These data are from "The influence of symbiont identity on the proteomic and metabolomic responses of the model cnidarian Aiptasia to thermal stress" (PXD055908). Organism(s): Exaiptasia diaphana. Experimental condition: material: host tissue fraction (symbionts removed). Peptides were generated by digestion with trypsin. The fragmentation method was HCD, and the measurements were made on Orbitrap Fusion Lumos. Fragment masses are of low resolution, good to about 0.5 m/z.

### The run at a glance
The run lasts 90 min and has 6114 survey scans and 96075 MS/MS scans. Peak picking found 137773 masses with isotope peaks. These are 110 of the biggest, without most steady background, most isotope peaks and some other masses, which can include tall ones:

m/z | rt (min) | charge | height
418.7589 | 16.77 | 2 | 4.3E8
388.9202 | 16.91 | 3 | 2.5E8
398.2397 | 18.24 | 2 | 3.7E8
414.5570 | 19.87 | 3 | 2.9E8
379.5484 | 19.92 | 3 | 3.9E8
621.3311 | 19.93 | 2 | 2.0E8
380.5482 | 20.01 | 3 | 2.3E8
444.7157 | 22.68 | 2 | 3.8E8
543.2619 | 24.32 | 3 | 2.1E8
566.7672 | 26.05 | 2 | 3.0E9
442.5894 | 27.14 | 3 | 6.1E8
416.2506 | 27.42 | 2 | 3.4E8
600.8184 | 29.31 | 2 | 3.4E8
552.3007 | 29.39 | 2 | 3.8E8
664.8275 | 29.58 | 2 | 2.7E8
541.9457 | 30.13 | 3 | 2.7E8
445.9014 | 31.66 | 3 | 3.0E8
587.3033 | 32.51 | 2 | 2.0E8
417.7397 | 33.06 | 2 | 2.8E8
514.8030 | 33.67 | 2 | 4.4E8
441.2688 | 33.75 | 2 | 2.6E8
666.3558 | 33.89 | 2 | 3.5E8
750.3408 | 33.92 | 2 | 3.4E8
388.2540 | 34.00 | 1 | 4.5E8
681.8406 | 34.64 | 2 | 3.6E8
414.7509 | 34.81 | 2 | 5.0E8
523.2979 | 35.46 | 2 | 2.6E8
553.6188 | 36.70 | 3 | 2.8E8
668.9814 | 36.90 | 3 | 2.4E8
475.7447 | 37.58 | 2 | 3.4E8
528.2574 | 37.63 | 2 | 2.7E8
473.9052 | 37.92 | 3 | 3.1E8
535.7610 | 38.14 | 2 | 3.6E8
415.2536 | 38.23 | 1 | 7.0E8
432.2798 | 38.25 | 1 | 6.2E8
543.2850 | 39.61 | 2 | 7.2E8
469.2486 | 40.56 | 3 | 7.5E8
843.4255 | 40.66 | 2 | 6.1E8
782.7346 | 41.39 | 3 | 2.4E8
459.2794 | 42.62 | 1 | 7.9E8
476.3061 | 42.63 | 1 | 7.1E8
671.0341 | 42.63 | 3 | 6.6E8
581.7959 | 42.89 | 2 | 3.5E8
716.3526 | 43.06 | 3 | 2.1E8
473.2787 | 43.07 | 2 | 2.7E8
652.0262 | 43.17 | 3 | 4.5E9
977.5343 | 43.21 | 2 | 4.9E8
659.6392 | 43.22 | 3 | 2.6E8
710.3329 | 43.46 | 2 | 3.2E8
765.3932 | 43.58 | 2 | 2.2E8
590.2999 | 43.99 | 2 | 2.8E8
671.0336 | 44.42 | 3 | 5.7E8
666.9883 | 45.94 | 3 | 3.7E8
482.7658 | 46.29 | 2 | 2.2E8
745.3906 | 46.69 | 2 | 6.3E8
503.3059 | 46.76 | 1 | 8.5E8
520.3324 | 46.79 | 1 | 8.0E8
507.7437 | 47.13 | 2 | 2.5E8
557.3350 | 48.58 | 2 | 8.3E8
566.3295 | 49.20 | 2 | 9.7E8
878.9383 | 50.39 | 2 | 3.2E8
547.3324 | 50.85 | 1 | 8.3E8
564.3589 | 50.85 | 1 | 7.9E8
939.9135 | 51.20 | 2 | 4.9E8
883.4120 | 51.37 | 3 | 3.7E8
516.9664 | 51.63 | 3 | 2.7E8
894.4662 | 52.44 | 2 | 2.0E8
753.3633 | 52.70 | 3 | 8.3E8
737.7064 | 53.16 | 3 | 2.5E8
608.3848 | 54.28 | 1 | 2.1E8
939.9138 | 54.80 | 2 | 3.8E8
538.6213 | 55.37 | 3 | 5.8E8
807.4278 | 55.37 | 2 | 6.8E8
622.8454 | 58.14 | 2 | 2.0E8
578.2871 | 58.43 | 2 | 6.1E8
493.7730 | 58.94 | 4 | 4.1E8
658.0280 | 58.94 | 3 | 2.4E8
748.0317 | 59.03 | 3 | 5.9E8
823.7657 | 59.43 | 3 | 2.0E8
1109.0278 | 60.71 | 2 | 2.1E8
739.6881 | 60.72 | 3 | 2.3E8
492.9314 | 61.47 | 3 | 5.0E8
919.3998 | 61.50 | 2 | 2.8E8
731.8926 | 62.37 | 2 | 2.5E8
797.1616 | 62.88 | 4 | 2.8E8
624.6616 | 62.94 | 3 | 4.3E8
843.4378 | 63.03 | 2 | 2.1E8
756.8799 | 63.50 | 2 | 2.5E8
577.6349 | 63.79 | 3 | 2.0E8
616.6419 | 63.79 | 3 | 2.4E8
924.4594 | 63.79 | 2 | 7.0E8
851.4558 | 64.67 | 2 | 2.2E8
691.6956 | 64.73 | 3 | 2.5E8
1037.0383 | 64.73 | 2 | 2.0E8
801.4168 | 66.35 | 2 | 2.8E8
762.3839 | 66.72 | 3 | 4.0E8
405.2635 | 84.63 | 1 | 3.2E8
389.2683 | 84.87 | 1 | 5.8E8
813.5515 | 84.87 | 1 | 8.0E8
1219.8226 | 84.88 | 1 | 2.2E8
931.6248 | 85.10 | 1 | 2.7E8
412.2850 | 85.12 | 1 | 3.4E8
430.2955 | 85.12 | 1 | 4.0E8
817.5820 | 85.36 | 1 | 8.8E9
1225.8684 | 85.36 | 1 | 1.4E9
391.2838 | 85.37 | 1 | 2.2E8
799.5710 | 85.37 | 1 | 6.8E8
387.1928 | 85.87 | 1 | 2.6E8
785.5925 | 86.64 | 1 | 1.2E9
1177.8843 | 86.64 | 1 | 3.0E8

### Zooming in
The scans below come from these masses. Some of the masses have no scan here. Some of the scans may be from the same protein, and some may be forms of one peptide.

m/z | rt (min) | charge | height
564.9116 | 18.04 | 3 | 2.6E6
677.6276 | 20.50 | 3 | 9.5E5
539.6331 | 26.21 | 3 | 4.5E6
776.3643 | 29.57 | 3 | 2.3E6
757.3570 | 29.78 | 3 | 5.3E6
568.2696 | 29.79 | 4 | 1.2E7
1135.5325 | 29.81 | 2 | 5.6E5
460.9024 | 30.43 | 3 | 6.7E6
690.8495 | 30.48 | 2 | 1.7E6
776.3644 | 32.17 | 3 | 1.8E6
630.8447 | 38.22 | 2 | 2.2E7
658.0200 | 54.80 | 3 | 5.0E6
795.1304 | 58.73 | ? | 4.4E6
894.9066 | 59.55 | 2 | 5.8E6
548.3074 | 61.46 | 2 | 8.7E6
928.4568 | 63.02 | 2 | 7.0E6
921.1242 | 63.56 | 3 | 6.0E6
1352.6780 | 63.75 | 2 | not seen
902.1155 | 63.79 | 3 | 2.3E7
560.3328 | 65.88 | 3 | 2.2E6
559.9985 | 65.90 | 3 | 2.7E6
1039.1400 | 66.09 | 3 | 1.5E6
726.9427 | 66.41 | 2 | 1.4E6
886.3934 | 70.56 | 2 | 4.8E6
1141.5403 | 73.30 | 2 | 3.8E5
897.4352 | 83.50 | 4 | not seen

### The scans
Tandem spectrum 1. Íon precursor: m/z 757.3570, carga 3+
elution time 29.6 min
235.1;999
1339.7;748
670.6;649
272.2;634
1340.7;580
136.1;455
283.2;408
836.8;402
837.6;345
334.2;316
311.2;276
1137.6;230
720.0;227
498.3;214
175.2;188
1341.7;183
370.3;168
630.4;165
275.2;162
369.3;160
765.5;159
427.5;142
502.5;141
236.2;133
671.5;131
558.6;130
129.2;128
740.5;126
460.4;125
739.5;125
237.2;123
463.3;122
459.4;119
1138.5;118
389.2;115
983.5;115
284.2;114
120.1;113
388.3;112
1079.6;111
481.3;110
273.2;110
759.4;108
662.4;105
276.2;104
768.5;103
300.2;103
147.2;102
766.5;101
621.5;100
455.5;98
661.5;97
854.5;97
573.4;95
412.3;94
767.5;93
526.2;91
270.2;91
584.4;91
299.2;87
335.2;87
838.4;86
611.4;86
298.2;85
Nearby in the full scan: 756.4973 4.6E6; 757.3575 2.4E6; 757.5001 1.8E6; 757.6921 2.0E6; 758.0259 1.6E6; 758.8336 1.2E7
Peak identities: 175.2 y1 +R; 502.5 y4 +QAQ; 630.4 y5 +Q; 767.5 y6 +H; 854.5 y7 +S; 983.5 y8 +E; 1339.7 y12; 670.6 y12^2+; 720.0 y13^2+ +V; 526.2 y14^3+ +H; 836.8 y15^2+ +P; 558.6 y15^3+; 311.2 b2 +YF; 412.3 b3 +T; 661.5 y12-H2O^2+; 481.3 b4-H2O; 283.2 a2; 120.1 imm. F; 136.1 imm. Y; 1340.7 y12 13C
Top hit: YFTSVPHVPGSDESHQQAQR - 0.99
From: Aminopeptidase NAALADL1 (A0A913YRL4)

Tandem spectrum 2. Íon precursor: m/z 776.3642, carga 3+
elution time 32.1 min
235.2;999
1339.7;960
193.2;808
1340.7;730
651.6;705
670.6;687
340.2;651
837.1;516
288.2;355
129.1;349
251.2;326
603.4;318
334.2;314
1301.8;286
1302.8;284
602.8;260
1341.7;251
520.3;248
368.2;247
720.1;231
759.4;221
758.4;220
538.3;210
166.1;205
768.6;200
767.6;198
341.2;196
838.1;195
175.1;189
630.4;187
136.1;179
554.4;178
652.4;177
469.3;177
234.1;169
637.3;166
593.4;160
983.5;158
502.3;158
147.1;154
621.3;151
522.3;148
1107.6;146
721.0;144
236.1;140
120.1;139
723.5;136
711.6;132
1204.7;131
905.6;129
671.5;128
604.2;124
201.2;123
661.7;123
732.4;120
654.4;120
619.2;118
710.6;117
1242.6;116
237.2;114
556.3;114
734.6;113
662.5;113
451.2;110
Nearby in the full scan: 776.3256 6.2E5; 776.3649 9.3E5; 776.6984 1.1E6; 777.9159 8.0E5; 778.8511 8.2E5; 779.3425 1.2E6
Against scan 1, this peptide measures about 57.02 Da heavier. Recurring here: that scan's y4, y5, y6, y8, y12, y12^2+, y13^2+ and y15^2+. Moved by the same mass: that scan's b2 to 368.2, b3 to 469.3.
Peak identities: 175.1 y1 +R; 502.3 y4 +QAQ; 630.4 y5 +Q; 767.6 y6 +H; 983.5 y8 +ES; 593.4 y10^2+ +SD; 1242.6 y11 +G; 1339.7 y12 +P; 670.6 y12^2+; 720.1 y13^2+ +V; 837.1 y15^2+ +PH; 368.2 b2 +[+57.0215]-YF; 469.3 b3 +T; 235.2 b3^2+; 556.3 b4 +S; 451.2 b3-H2O; 538.3 b4-H2O; 637.3 b5-H2O; 193.2 a1; 340.2 a2; 120.1 imm. F; 136.1 imm. Y; 1340.7 y12 13C
Top hit: [+57.0215]-YFTSVPHVPGSDESHQQAQR - 0.75
From: Aminopeptidase NAALADL1 (A0A913YRL4), if the peptide is right

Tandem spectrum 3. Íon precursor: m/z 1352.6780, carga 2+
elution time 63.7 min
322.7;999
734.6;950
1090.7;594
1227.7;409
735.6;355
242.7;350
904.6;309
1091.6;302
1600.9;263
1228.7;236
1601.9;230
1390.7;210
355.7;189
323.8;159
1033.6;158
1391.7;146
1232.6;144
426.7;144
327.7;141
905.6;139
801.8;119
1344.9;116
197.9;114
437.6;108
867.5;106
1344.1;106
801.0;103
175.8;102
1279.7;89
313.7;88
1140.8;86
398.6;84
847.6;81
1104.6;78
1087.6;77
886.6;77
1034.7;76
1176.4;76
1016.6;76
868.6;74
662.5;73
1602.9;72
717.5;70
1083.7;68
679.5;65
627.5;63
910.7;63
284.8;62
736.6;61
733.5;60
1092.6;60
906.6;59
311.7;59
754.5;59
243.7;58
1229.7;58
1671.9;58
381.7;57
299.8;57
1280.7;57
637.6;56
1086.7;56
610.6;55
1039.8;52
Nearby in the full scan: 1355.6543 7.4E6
Peak identities: 322.7 y2 +FR; 437.6 y3 +D; 637.6 y5 +SI; 734.6 y6 +P; 847.6 y7 +I; 904.6 y8 +G; 1090.7 y10 +GE; 1227.7 y11 +H; 1390.7 y12 +Y; 1600.9 y14 +PI; 801.0 y14^2+; 1039.8 y19^2+; 355.7 b4; 426.7 b5 +A; 627.5 b7 +NS; 1104.6 b12; 717.5 y6-NH3; 610.6 b7-NH3; 754.5 b9-NH3; 1086.7 b12-H2O; 1087.6 b12-NH3; 1033.6 b11 or y9; 1344.1 p-H2O^2+; 735.6 y6 13C; 905.6 y8 13C; 1091.6 y10 13C; 1228.7 y11 13C; 1391.7 y12 13C; 1601.9 y14 13C
Top hit: AAVLANSGSDFAPIYHGEGIPSIDFR - 0.90
From: Aminopeptidase NAALADL1 (A0A913YRL4)

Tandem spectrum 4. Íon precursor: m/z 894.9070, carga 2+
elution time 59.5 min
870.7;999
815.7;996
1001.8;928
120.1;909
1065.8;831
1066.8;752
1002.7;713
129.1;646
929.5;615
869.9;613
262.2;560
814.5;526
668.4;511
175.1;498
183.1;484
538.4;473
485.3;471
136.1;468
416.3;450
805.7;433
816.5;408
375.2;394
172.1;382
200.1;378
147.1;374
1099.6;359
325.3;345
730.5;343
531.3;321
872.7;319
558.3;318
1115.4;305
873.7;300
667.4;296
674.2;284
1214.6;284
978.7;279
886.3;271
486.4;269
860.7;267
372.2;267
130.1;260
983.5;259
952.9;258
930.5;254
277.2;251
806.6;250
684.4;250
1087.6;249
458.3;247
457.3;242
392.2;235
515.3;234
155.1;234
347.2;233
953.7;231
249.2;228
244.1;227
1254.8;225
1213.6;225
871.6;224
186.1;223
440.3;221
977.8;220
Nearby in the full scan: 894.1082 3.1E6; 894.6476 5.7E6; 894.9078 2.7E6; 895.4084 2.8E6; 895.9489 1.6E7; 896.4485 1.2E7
Peak identities: 147.1 y1 +K; 262.2 y2 +D; 375.2 y3 +L; 538.4 y4 +Y; 667.4 y5 +E; 814.5 y6 +F; 929.5 y7 +D; 1099.6 y9 +GI; 1213.6 y10 +N; 200.1 b2 +QA; 347.2 b3 +F; 129.1 y1-H2O; 244.1 y2-H2O; 183.1 b2-NH3; 558.3 b5-H2O; 172.1 a2; 120.1 imm. F; 136.1 imm. Y; 930.5 y7 13C
Top hit: QAFNDNGIDFEYLDK - 0.99
From: Aminopeptidase NAALADL1 (A0A913YRL4)

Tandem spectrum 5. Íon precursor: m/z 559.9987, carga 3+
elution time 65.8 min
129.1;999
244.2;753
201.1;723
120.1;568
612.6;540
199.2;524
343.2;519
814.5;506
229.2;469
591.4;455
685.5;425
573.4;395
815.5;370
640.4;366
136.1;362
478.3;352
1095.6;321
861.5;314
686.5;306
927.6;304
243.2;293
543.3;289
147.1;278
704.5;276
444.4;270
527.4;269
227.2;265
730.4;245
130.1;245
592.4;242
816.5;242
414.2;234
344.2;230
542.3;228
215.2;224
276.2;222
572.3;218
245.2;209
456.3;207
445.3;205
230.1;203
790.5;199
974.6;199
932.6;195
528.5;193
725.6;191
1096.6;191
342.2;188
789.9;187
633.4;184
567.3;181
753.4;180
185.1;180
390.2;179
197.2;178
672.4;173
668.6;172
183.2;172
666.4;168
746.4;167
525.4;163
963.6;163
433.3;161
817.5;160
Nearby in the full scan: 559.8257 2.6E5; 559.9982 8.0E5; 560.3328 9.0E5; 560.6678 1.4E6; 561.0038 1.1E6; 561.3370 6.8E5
Peak identities: 147.1 y1 +K; 244.2 y2 +P; 478.3 y4 +SF; 591.4 y5 +L; 704.5 y6 +L; 932.6 y8 +DI; 1095.6 y9 +Y; 612.6 y10^2+ +K; 725.6 y12^2+ +LI; 789.9 y13^2+ +E; 527.4 y13^3+; 229.2 b2 +VE; 342.2 b3 +L; 746.4 b6 +IKY; 861.5 b7 +D; 974.6 b8 +I; 129.1 y1-H2O; 227.2 y2-NH3; 573.4 y5-H2O; 201.1 a2; 120.1 imm. F; 136.1 imm. Y; 1096.6 y9 13C
Top hit: VELIKYDILLSFPK - 0.99
From: Aminopeptidase NAALADL1 (A0A913YRL4)

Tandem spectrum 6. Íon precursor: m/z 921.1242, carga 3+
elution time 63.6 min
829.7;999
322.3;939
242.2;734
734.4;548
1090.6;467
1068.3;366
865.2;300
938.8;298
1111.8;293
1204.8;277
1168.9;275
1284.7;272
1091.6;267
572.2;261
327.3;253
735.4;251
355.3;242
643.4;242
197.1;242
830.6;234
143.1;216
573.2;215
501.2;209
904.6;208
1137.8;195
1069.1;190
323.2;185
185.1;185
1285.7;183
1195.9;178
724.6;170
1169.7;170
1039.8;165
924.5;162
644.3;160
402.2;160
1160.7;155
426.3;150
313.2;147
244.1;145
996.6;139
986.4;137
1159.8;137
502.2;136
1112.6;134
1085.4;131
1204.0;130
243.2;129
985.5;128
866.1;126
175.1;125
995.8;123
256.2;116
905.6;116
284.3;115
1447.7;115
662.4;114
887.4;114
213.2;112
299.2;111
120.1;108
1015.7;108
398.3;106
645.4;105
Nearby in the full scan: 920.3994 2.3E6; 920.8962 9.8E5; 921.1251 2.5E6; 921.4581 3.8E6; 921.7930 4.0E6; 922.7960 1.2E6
Against scan 3, the neutral mass is about 57.01 Da heavier. Recurring here: that scan's b4, b5, y2, y6, y8 and y10. Moved by the same mass, divided by the ion's charge: scan 3's y11 to 1284.7, y12 to 1447.7, y14^2+ to 829.7, y19^2+ to 1068.3.
Peak identities: 175.1 y1 +R; 322.3 y2 +F; 734.4 y6; 904.6 y8 +GI; 1090.6 y10 +GE; 1284.7 y11 +H[+57.0215]; 1447.7 y12 +Y; 724.6 y12^2+; 829.7 y14^2+ +PI; 938.8 y16^2+ +FA; 1039.8 y18^2+ +SD; 1068.3 y19^2+ +G; 1111.8 y20^2+ +S; 1168.9 y21^2+ +N; 1204.0 y22^2+ +A; 143.1 b2 +AA; 242.2 b3 +V; 355.3 b4 +L; 426.3 b5 +A; 327.3 a4; 865.2 y15^2+ or b17^2+; 120.1 imm. F; 735.4 y6 13C; 905.6 y8 13C; 1091.6 y10 13C; 1285.7 y11 13C
Top hit: AAVLANSGSDFAPIYH[+57.0215]GEGIPSIDFR - 0.75
From: Aminopeptidase NAALADL1 (A0A913YRL4), if the peptide is right

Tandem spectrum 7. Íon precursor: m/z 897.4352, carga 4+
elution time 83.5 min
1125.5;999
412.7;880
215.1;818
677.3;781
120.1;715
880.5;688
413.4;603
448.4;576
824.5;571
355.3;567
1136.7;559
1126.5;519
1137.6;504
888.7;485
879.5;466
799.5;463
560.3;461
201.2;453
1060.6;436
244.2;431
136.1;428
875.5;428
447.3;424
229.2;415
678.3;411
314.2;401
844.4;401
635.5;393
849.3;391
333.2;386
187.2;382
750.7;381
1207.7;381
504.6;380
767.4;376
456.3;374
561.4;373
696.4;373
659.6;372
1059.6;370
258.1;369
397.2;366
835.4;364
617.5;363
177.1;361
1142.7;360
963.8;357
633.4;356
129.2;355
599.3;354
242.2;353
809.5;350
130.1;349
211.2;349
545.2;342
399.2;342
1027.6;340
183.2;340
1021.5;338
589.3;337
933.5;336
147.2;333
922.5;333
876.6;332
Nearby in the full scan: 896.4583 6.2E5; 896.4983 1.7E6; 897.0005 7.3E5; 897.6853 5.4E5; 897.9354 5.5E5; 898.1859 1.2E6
Peak identities: 147.2 y1 +K; 355.3 y3 +HA; 1027.6 y9; 1142.7 y10 +D; 333.2 b2 +[+57.0215]-FQ; 677.3 b6; 824.5 b7 +M[+15.9949]; 1136.7 b10 +ALQ; 129.2 y1-H2O; 177.1 a1; 120.1 imm. F; 136.1 imm. Y; 678.3 b6 13C; 1137.6 b10 13C
Top hit: [+57.0215]-FQSSAVM[+15.9949]ALQEASEAYLVGLFEDTNLC[+57.0215]AIHAK - 0.40
From: Histone H3 (A0A913Y8J2), if the peptide is right

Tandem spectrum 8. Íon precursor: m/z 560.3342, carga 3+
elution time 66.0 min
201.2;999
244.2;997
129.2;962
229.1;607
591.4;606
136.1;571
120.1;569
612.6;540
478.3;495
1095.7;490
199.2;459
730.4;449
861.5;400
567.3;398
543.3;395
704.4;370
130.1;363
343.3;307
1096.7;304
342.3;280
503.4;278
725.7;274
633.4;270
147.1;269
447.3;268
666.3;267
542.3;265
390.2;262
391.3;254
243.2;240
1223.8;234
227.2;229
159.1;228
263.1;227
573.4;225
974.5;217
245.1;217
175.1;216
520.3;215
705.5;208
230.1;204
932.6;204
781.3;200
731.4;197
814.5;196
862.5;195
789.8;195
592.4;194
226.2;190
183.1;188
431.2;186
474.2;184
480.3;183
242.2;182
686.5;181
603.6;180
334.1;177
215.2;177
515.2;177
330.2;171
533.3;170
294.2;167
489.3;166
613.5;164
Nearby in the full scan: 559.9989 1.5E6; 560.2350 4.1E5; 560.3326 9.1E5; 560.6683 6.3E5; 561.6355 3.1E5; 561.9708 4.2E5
Peak identities: 147.1 y1 +K; 244.2 y2 +P; 391.3 y3 +F; 478.3 y4 +S; 591.4 y5 +L; 704.4 y6 +L; 932.6 y8 +DI; 1095.7 y9 +Y; 1223.8 y10 +K; 612.6 y10^2+; 725.7 y12^2+ +LI; 229.1 b2 +VE; 342.3 b3 +L; 861.5 b7; 431.2 b7^2+; 974.5 b8 +I; 129.2 y1-H2O; 226.2 y2-H2O; 227.2 y2-NH3; 573.4 y5-H2O; 686.5 y6-H2O; 201.2 a2; 120.1 imm. F; 136.1 imm. Y; 592.4 y5 13C; 705.5 y6 13C; 862.5 b7 13C; 1096.7 y9 13C
Top hit: VELIKYDILLSFPK as its M+1 isotope - 0.99
From: Aminopeptidase NAALADL1 (A0A913YRL4)

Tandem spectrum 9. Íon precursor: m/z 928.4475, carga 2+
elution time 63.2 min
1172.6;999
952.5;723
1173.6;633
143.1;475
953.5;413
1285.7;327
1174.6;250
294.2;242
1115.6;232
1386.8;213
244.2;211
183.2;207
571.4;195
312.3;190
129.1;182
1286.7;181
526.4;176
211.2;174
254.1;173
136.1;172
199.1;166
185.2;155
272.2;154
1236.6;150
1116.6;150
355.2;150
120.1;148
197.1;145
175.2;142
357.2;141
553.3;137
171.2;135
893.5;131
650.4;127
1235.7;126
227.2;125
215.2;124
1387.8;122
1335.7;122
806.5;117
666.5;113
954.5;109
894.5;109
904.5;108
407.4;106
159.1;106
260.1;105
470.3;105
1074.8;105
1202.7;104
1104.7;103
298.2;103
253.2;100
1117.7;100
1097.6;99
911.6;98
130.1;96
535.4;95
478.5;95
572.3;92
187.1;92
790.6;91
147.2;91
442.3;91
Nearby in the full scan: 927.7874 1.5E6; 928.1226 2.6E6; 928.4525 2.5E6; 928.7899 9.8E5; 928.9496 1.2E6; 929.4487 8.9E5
Peak identities: 175.2 y1 +R; 526.4 y4 +GMY; 952.5 y8; 1115.6 y9 +Y; 1172.6 y10 +G; 1285.7 y11 +I; 1386.8 y12 +T; 260.1 b3 +SGD; 357.2 b4 +P; 470.3 b5 +L; 571.4 b6 +T; 904.5 b9 +IGY; 553.3 b6-H2O; 666.5 b7-H2O; 442.3 a5; 136.1 imm. Y; 572.3 b6 13C; 953.5 y8 13C; 1116.6 y9 13C; 1173.6 y10 13C; 1286.7 y11 13C
Top hit: SGDPLTIGYPSIEGMYR - 0.99
From: Aminopeptidase NAALADL1 (A0A913YRL4)

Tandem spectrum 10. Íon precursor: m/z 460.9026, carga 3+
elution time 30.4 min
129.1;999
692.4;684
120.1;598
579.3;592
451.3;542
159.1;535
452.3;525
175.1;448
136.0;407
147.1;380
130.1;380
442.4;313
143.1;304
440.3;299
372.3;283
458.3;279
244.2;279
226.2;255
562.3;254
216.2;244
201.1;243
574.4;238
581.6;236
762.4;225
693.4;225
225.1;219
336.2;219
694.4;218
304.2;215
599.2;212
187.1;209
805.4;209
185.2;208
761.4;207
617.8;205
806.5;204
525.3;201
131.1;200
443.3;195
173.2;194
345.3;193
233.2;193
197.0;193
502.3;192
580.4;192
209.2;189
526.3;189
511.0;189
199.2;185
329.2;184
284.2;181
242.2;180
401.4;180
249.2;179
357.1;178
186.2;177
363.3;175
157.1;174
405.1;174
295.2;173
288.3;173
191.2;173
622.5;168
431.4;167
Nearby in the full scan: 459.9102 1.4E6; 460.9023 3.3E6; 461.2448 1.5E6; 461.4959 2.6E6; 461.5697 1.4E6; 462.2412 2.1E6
Peak identities: 175.1 y1 +R; 304.2 y2 +E; 451.3 y3 +F; 579.3 y4 +Q; 692.4 y5 +L; 805.4 y6 +L; 345.3 b6^2+; 562.3 y4-NH3; 201.1 b2-H2O; 120.1 imm. F; 580.4 y4 13C; 693.4 y5 13C
Top hit: M[+15.9949]ANDKLLQFER - 0.99
From: Aminopeptidase NAALADL1 (A0A913YRL4)

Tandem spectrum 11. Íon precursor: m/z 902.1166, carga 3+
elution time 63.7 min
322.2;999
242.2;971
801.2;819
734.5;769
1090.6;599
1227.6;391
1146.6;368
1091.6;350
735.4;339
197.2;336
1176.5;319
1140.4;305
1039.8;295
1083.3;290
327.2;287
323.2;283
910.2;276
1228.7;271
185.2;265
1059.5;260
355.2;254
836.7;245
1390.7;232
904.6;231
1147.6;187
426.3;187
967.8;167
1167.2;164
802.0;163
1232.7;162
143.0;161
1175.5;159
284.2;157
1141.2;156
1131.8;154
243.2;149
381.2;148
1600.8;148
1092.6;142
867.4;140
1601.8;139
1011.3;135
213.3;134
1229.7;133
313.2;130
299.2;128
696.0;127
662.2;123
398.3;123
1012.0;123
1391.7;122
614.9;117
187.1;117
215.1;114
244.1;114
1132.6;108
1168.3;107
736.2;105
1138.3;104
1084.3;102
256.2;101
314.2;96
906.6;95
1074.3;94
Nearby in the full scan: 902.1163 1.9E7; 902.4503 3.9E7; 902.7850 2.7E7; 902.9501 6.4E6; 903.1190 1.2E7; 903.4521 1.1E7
Same neutral mass as scan 3, in a different charge state and at about the same time. The peaks in common include that scan's y6, y8, y10, y11, y12, y14, y14^2+ and y19^2+.
Peak identities: 322.2 y2 +FR; 734.5 y6; 904.6 y8 +GI; 1090.6 y10 +GE; 1227.6 y11 +H; 1390.7 y12 +Y; 696.0 y12^2+; 1600.8 y14 +PI; 801.2 y14^2+; 910.2 y16^2+ +FA; 967.8 y17^2+ +D; 1011.3 y18^2+ +S; 1039.8 y19^2+ +G; 1083.3 y20^2+ +S; 1140.4 y21^2+ +N; 1175.5 y22^2+ +A; 143.0 b2 +AA; 242.2 b3 +V; 355.2 b4 +L; 426.3 b5 +A; 398.3 a5; 836.7 y15^2+ or b17^2+; 735.4 y6 13C; 1091.6 y10 13C; 1228.7 y11 13C; 1391.7 y12 13C; 1601.8 y14 13C
Top hit: AAVLANSGSDFAPIYHGEGIPSIDFR - 0.99
From: Aminopeptidase NAALADL1 (A0A913YRL4)

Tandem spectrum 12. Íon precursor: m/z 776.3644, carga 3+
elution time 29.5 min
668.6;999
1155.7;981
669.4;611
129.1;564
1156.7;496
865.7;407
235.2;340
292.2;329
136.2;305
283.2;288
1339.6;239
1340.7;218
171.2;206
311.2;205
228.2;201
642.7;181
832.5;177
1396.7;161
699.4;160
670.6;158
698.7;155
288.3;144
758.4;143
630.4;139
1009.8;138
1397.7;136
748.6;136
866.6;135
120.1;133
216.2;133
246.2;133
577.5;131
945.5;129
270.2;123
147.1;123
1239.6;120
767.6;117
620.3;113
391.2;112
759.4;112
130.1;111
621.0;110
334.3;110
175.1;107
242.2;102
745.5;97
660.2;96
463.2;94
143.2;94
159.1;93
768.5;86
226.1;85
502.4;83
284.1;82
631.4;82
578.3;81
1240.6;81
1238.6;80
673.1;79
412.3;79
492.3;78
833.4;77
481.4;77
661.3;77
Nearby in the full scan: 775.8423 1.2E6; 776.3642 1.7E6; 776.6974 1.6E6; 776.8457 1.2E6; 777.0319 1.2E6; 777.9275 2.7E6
Compared with scan 1, this peptide measures about 57.02 Da heavier. Recurring here: that scan's b2, b3, y1, y4, y5 and y6. Moved by the same mass, divided by the ion's charge: scan 1's y12 to 1396.7, y12^2+ to 698.7, y13^2+ to 748.6, y15^2+ to 865.7, y15^3+ to 577.5.
Peak identities: 175.1 y1 +R; 502.4 y4 +QAQ; 630.4 y5 +Q; 767.6 y6 +H; 492.3 y8^2+ +ES; 1155.7 y9 +D[+57.0215]; 1396.7 y12 +PGS; 698.7 y12^2+; 748.6 y13^2+ +V; 865.7 y15^2+ +PH; 577.5 y15^3+; 311.2 b2 +YF; 412.3 b3 +T; 832.5 b7; 481.4 b4-H2O; 283.2 a2; 120.1 imm. F; 136.2 imm. Y; 833.4 b7 13C; 1156.7 y9 13C; 1397.7 y12 13C
Top hit: YFTSVPHVPGSD[+57.0215]ESHQQAQR - 0.65 or YFTSVPHVPGSDESH[+57.0215]QQAQR - 0.10 or YFTSVPHVPGSDE[+57.0215]SHQQAQR - 0.10
From: Aminopeptidase NAALADL1 (A0A913YRL4)

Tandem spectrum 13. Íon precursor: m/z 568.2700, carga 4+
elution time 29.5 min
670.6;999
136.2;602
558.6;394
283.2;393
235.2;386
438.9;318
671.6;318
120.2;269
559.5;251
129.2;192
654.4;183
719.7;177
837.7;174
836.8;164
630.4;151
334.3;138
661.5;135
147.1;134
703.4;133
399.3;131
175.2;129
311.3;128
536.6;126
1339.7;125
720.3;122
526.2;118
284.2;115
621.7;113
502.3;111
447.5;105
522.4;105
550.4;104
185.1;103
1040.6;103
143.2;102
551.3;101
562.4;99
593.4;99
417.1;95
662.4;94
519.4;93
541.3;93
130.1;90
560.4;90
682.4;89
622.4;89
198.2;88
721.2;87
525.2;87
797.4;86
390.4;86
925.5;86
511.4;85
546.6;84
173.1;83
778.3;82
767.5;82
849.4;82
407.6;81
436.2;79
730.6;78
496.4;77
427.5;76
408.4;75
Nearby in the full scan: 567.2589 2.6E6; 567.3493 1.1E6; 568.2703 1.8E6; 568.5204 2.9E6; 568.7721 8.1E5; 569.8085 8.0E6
The same neutral mass as scan 1, at another charge and at about the same time. Recurring here: scan 1's y1, y4, y5, y6, y12, y12^2+, y14^3+ and y15^3+.
Peak identities: 175.2 y1 +R; 502.3 y4 +QAQ; 630.4 y5 +Q; 767.5 y6 +H; 593.4 y10^2+; 621.7 y11^2+ +G; 1339.7 y12 +P; 670.6 y12^2+; 447.5 y12^3+; 526.2 y14^3+ +HV; 558.6 y15^3+ +P; 654.4 y18^3+ +TSV; 703.4 y19^3+ +F; 311.3 b2 +YF; 661.5 y12-H2O^2+; 283.2 a2; 120.2 imm. F; 136.2 imm. Y
Top hit: YFTSVPHVPGSDESHQQAQR - 0.99
From: Aminopeptidase NAALADL1 (A0A913YRL4)

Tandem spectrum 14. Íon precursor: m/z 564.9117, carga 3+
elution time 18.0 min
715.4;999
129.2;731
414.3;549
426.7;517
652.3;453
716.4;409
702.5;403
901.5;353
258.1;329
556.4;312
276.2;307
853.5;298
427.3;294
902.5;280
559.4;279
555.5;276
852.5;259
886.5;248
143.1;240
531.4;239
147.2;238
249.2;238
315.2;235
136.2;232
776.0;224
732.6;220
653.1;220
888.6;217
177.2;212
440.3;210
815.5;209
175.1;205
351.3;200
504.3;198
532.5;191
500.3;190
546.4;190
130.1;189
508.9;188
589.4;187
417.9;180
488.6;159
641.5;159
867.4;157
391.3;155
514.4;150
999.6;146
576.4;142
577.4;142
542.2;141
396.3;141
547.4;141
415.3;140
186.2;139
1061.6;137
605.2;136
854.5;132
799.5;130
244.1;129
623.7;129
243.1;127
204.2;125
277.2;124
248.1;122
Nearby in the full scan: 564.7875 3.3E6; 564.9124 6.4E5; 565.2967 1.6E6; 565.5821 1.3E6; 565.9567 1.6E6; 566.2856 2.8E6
Peak identities: 175.1 y1 +R; 391.3 y3 +SE; 504.3 y4 +L; 641.5 y5 +H; 901.5 y7 +PY; 1061.6 y8 +C[+57.0215]; 531.4 y8^2+; 623.7 y10^2+ +GQ; 732.6 y12^2+ +C[+57.0215]G; 776.0 y13^2+ +S; 143.1 b2 +AA; 136.2 imm. Y
Top hit: AASC[+57.0215]GGQC[+57.0215]PYHLSER - 0.99
From: Spondin-like TSP1 domain-containing protein (A0A913YRG6)

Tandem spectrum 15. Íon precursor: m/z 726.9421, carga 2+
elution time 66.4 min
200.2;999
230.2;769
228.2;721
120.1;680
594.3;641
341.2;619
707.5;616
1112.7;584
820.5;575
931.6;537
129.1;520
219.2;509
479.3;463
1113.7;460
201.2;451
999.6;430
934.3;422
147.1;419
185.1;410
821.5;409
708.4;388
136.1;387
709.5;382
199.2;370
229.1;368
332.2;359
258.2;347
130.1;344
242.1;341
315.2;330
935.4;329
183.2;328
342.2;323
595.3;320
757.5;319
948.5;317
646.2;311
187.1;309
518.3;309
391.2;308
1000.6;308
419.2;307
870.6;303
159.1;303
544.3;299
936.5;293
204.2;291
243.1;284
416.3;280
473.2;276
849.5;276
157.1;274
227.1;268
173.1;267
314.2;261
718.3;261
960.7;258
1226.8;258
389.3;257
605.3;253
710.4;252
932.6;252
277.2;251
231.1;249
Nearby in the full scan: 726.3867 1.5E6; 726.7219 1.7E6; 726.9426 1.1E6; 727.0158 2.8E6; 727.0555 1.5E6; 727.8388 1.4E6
Peak identities: 147.1 y1 +K; 416.3 y4 +GVI; 757.5 y7 +NNL; 870.6 y8 +L; 999.6 y9 +E; 1112.7 y10 +I; 228.2 b2 +NL; 341.2 b3 +I; 129.1 y1-H2O; 200.2 a2; 1000.6 y9 13C; 1113.7 y10 13C
Top hit: NLIIELNNLGVIK - 0.99
From: Synembryn-A (A0A913X066)

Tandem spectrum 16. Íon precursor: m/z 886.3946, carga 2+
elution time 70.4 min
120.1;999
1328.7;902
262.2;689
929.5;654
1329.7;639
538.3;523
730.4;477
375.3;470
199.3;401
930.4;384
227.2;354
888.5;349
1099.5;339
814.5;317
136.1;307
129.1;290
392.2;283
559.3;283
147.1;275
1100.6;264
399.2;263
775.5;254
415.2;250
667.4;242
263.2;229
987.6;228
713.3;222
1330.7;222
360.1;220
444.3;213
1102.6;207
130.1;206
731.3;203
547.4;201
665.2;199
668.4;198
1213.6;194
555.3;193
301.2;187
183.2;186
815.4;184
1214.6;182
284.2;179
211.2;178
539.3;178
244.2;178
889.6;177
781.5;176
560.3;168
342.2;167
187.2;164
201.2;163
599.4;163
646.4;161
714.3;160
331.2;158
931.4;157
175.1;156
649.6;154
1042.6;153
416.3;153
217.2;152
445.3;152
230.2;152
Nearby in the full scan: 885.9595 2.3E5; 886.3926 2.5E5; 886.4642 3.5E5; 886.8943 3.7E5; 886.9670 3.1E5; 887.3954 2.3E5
Against scan 4, this peptide measures about 17.02 Da lighter. Recurring here: that scan's y2, y3, y4, y5, y6, y7, y9 and y10. Shifted by that mass: scan 4's b2 to 183.2.
Peak identities: 147.1 y1 +K; 262.2 y2 +D; 375.3 y3 +L; 538.3 y4 +Y; 667.4 y5 +E; 814.5 y6 +F; 929.5 y7 +D; 1042.6 y8 +I; 1099.5 y9 +G; 1213.6 y10 +N; 1328.7 y11 +D; 183.2 b2 +[-17.0265]-QA; 444.3 b4 +FN; 559.3 b5 +D; 730.4 b7 +NG; 129.1 y1-H2O; 244.2 y2-H2O; 713.3 b7-NH3; 120.1 imm. F; 136.1 imm. Y; 539.3 y4 13C; 731.3 b7 13C; 815.4 y6 13C; 930.4 y7 13C; 1100.6 y9 13C; 1214.6 y10 13C; 1329.7 y11 13C
Top hit: [-17.0265]-QAFNDNGIDFEYLDK - 0.99
From: Aminopeptidase NAALADL1 (A0A913YRL4)

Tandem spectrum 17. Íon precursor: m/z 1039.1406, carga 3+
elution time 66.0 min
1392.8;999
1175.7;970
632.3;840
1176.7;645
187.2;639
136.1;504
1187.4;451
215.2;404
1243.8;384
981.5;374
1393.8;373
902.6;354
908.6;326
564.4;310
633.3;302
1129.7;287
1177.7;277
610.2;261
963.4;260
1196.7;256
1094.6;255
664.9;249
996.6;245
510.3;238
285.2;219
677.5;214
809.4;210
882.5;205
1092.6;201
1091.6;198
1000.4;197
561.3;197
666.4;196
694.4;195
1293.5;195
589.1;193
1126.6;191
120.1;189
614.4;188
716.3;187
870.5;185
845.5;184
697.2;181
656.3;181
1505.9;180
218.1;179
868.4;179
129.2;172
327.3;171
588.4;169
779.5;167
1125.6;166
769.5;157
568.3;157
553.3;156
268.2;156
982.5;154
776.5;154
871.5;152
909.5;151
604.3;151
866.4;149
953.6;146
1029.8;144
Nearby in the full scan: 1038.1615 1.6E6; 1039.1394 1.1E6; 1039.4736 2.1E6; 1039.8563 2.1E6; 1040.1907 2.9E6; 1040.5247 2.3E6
Peak identities: 218.1 y2 +AK; 510.3 y4 +YE; 694.4 y6 +AI; 809.4 y7 +D; 908.6 y8 +V; 1175.7 y11 +PGI; 588.4 y11^2+; 285.2 b2 +HM[+15.9949]; 561.3 b4 +IY; 632.3 b5 +A; 963.4 b8 +PSM[+15.9949]; 1126.6 b9 +Y; 664.9 b11^2+ +DS; 129.2 y1-H2O; 677.5 y6-NH3; 1392.8 y13-NH3; 614.4 b5-H2O; 604.3 a5; 120.1 imm. F; 136.1 imm. Y; 633.3 b5 13C; 909.5 y8 13C; 1176.7 y11 13C; 1393.8 y13-NH3 13C
Top hit: HM[+15.9949]IYAPSM[+15.9949]YDSYAGSSFPGIVDAIYEAK - 0.90
From: Aminopeptidase NAALADL1 (A0A913YRL4)

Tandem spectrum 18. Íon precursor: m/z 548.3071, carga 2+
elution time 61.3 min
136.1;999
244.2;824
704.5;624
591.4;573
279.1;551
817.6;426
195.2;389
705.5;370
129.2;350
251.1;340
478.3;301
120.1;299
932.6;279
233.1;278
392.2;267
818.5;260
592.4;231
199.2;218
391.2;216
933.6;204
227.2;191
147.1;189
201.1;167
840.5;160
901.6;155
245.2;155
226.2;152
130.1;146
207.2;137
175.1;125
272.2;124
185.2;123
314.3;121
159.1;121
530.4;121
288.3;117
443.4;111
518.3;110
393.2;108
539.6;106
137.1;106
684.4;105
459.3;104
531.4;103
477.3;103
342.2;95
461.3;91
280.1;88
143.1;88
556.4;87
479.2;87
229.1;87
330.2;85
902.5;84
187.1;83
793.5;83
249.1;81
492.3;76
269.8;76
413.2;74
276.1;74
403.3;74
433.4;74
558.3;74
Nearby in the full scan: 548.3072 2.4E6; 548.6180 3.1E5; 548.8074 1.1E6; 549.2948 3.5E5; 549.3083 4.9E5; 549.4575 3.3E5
Compared with scan 5, this peptide measures about 582.37 Da lighter. Recurring here: that scan's y1, y2, y4, y5, y6 and y8. Shifted by that mass: scan 5's b7 to 279.1 (b2 here), b8 to 392.2 (b3 here).
Peak identities: 147.1 y1 +K; 244.2 y2 +P; 391.2 y3 +F; 478.3 y4 +S; 591.4 y5 +L; 704.5 y6 +L; 817.6 y7 +I; 932.6 y8 +D; 279.1 b2 +YD; 392.2 b3 +I; 129.2 y1-H2O; 226.2 y2-H2O; 227.2 y2-NH3; 251.1 a2; 477.3 a4; 539.6 p-H2O^2+; 120.1 imm. F; 479.2 y4 13C; 592.4 y5 13C; 818.5 y7 13C; 933.6 y8 13C
Top hit: YDILLSFPK - 0.99
From: Aminopeptidase NAALADL1 (A0A913YRL4)

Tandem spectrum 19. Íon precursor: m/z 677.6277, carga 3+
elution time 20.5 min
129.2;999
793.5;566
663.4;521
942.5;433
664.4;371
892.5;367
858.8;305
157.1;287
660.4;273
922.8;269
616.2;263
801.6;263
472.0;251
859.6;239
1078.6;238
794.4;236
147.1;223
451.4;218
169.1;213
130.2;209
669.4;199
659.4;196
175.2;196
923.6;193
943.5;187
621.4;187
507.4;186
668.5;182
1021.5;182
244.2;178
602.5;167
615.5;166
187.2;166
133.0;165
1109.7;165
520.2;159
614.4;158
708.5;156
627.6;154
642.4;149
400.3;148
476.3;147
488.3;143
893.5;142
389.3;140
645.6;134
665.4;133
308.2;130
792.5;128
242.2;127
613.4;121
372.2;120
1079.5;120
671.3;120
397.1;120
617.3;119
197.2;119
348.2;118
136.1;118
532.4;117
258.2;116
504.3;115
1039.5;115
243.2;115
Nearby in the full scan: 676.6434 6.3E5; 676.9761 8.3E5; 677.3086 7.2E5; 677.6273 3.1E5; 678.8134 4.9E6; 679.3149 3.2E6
Peak identities: 147.1 y1 +K; 389.3 y3 +LE; 476.3 y4 +S; 892.5 y8; 1021.5 y9 +E; 1078.6 y10 +G; 308.2 b3 +VHA; 507.4 b6 +AGA; 621.4 b7 +N; 129.2 y1-H2O; 258.2 y2-H2O; 660.4 y6-H2O; 668.5 b14-H2O^2+; 793.5 y7 or b9; 893.5 y8 13C; 1079.5 y10 13C
Top hit: VHAAGANDGC[+57.0215]GEVDSDSLEK - 0.99
From: Synembryn-A (A0A913X066)

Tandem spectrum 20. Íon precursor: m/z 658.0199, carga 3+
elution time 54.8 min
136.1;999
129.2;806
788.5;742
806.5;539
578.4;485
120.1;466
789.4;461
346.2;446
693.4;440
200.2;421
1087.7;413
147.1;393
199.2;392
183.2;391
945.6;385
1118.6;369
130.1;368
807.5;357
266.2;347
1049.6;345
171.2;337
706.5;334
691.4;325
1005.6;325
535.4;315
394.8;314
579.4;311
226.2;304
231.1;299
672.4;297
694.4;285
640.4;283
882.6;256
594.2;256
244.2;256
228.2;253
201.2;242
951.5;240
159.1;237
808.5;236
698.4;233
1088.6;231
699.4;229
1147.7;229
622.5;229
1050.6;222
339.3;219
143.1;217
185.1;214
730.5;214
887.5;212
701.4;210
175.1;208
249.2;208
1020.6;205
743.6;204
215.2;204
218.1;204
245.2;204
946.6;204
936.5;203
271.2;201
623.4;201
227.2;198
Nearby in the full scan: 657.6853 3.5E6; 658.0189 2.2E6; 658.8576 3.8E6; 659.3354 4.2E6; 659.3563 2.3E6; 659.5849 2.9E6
Peak identities: 147.1 y1 +K; 218.1 y2 +A; 578.4 y6; 691.4 y7 +I; 788.5 y8 +P; 394.8 y8^2+; 951.5 y9 +Y; 1147.7 y11 +PV; 743.6 y14^2+ +PKL; 1020.6 b10; 129.2 y1-H2O; 200.2 y2-H2O; 693.4 b7-H2O; 806.5 b8-H2O; 136.1 imm. Y; 789.4 y8 13C; 807.5 b8-H2O 13C
Top hit: EDAGLPKLPVYPISASDAK as its M+1 isotope - 0.99
From: Aminopeptidase NAALADL1 (A0A913YRL4)

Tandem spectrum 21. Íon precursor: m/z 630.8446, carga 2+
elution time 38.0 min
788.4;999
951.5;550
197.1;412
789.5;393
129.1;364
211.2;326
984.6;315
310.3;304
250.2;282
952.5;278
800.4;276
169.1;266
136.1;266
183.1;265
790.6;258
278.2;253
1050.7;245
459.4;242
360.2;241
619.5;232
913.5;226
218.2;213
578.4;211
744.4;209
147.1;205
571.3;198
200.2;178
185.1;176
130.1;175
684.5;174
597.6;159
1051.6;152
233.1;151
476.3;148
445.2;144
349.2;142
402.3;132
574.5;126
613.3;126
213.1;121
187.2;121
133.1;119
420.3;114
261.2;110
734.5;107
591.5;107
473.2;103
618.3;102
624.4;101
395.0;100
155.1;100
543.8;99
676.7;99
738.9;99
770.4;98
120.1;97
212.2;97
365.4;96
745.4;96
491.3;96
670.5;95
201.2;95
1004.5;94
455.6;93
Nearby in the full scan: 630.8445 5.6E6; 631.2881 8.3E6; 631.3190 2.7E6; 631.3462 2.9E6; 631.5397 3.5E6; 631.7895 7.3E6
Peak identities: 147.1 y1 +K; 218.2 y2 +A; 420.3 y4 +SD; 491.3 y5 +A; 578.4 y6 +S; 788.4 y8 +PI; 951.5 y9 +Y; 476.3 y9^2+; 1050.7 y10 +V; 574.5 y11^2+ +P; 211.2 b2 +LP; 310.3 b3 +V; 129.1 y1-H2O; 200.2 y2-H2O; 402.3 y4-H2O; 183.1 a2; 445.2 a4; 473.2 b4 or y5-H2O; 770.4 b7 or y8-H2O; 136.1 imm. Y; 789.5 y8 13C; 952.5 y9 13C; 1051.6 y10 13C
Top hit: LPVYPISASDAK - 0.99
From: Aminopeptidase NAALADL1 (A0A913YRL4)

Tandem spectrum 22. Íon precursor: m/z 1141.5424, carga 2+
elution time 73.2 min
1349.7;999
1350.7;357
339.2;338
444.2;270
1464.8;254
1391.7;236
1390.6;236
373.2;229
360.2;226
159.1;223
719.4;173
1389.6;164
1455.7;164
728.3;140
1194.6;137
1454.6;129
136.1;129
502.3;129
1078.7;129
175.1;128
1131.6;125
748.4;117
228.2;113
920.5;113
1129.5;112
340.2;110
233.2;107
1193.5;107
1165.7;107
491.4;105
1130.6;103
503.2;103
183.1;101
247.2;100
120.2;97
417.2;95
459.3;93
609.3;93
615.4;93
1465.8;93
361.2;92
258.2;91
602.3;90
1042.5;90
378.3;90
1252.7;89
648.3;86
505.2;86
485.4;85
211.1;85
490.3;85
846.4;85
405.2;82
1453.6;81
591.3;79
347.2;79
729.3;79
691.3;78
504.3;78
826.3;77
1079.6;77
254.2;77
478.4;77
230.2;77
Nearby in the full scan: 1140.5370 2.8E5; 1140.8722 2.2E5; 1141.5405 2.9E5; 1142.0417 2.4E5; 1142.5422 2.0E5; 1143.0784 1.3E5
Peak identities: 175.1 y1 +R; 504.3 y4 +ETV; 748.4 y6 +LM; 920.5 y8 +AT; 1078.7 y10 +GT; 1165.7 y11 +S; 1252.7 y12 +S; 1349.7 y13 +P; 1464.8 y14 +D; 373.2 b3 +DAW; 444.2 b4 +A; 591.3 b5 +F; 648.3 b6 +G; 719.4 b7 +A; 691.3 a7; 120.2 imm. F; 1079.6 y10 13C; 1350.7 y13 13C; 1465.8 y14 13C
Top hit: DAWAFGAVDPSSGTATLMETVR - 0.99
From: Aminopeptidase NAALADL1 (A0A913YRL4)

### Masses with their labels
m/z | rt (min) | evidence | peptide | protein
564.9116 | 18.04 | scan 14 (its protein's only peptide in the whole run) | AASC[+57.0215]GGQC[+57.0215]PYHLSER | Spondin-like TSP1 domain-containing protein (A0A913YRG6) (rests on one peptide)
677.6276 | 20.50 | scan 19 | VHAAGANDGC[+57.0215]GEVDSDSLEK | Synembryn-A (A0A913X066)
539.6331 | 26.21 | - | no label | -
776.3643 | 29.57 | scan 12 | YFTSVPHVPGSD[+57.0215]ESHQQAQR (site uncertain) | Aminopeptidase NAALADL1 (A0A913YRL4)
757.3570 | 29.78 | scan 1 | YFTSVPHVPGSDESHQQAQR | Aminopeptidase NAALADL1 (A0A913YRL4)
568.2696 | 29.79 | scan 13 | YFTSVPHVPGSDESHQQAQR | Aminopeptidase NAALADL1 (A0A913YRL4)
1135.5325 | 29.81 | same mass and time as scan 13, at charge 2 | YFTSVPHVPGSDESHQQAQR | Aminopeptidase NAALADL1 (A0A913YRL4)
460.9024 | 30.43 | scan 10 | M[+15.9949]ANDKLLQFER | Aminopeptidase NAALADL1 (A0A913YRL4)
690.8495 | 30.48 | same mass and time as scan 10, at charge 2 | M[+15.9949]ANDKLLQFER | Aminopeptidase NAALADL1 (A0A913YRL4)
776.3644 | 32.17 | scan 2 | [+57.0215]-YFTSVPHVPGSDESHQQAQR (uncertain) | Aminopeptidase NAALADL1 (A0A913YRL4), if the peptide is right
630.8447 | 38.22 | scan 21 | LPVYPISASDAK | Aminopeptidase NAALADL1 (A0A913YRL4)
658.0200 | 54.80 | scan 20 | EDAGLPKLPVYPISASDAK as its M+1 isotope | Aminopeptidase NAALADL1 (A0A913YRL4)
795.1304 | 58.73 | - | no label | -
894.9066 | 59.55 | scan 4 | QAFNDNGIDFEYLDK | Aminopeptidase NAALADL1 (A0A913YRL4)
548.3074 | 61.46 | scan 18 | YDILLSFPK | Aminopeptidase NAALADL1 (A0A913YRL4)
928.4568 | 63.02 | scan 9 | SGDPLTIGYPSIEGMYR | Aminopeptidase NAALADL1 (A0A913YRL4)
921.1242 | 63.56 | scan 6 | AAVLANSGSDFAPIYH[+57.0215]GEGIPSIDFR (uncertain) | Aminopeptidase NAALADL1 (A0A913YRL4), if the peptide is right
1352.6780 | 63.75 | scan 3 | AAVLANSGSDFAPIYHGEGIPSIDFR | Aminopeptidase NAALADL1 (A0A913YRL4)
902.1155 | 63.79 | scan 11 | AAVLANSGSDFAPIYHGEGIPSIDFR | Aminopeptidase NAALADL1 (A0A913YRL4)
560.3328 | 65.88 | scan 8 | VELIKYDILLSFPK as its M+1 isotope | Aminopeptidase NAALADL1 (A0A913YRL4)
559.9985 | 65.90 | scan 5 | VELIKYDILLSFPK | Aminopeptidase NAALADL1 (A0A913YRL4)
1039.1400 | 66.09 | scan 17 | HM[+15.9949]IYAPSM[+15.9949]YDSYAGSSFPGIVDAIYEAK | Aminopeptidase NAALADL1 (A0A913YRL4)
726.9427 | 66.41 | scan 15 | NLIIELNNLGVIK | Synembryn-A (A0A913X066)
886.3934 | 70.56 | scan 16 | [-17.0265]-QAFNDNGIDFEYLDK | Aminopeptidase NAALADL1 (A0A913YRL4)
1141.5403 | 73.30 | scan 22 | DAWAFGAVDPSSGTATLMETVR | Aminopeptidase NAALADL1 (A0A913YRL4)
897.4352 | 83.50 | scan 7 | [+57.0215]-FQSSAVM[+15.9949]ALQEASEAYLVGLFEDTNLC[+57.0215]AIHAK (only a guess) | Histone H3 (A0A913Y8J2), if the peptide is right

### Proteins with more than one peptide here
- Scans 1, 3, 4, 5, 8, 9, 10, 11, 12, 13, 16, 17, 18, 20, 21 and 22: 11 peptides of Aminopeptidase NAALADL1 (A0A913YRL4). These scans cover residues 25-44, 57-70, 213-229, 233-251, 323-344, 421-446, 527-541, 570-580 and 596-623 of its 654 residues. Scans 2 and 6 may belong here too.
- Scans 15 and 19: 2 peptides of Synembryn-A (A0A913X066). These scans cover residues 257-276 and 583-595 of its 639 residues.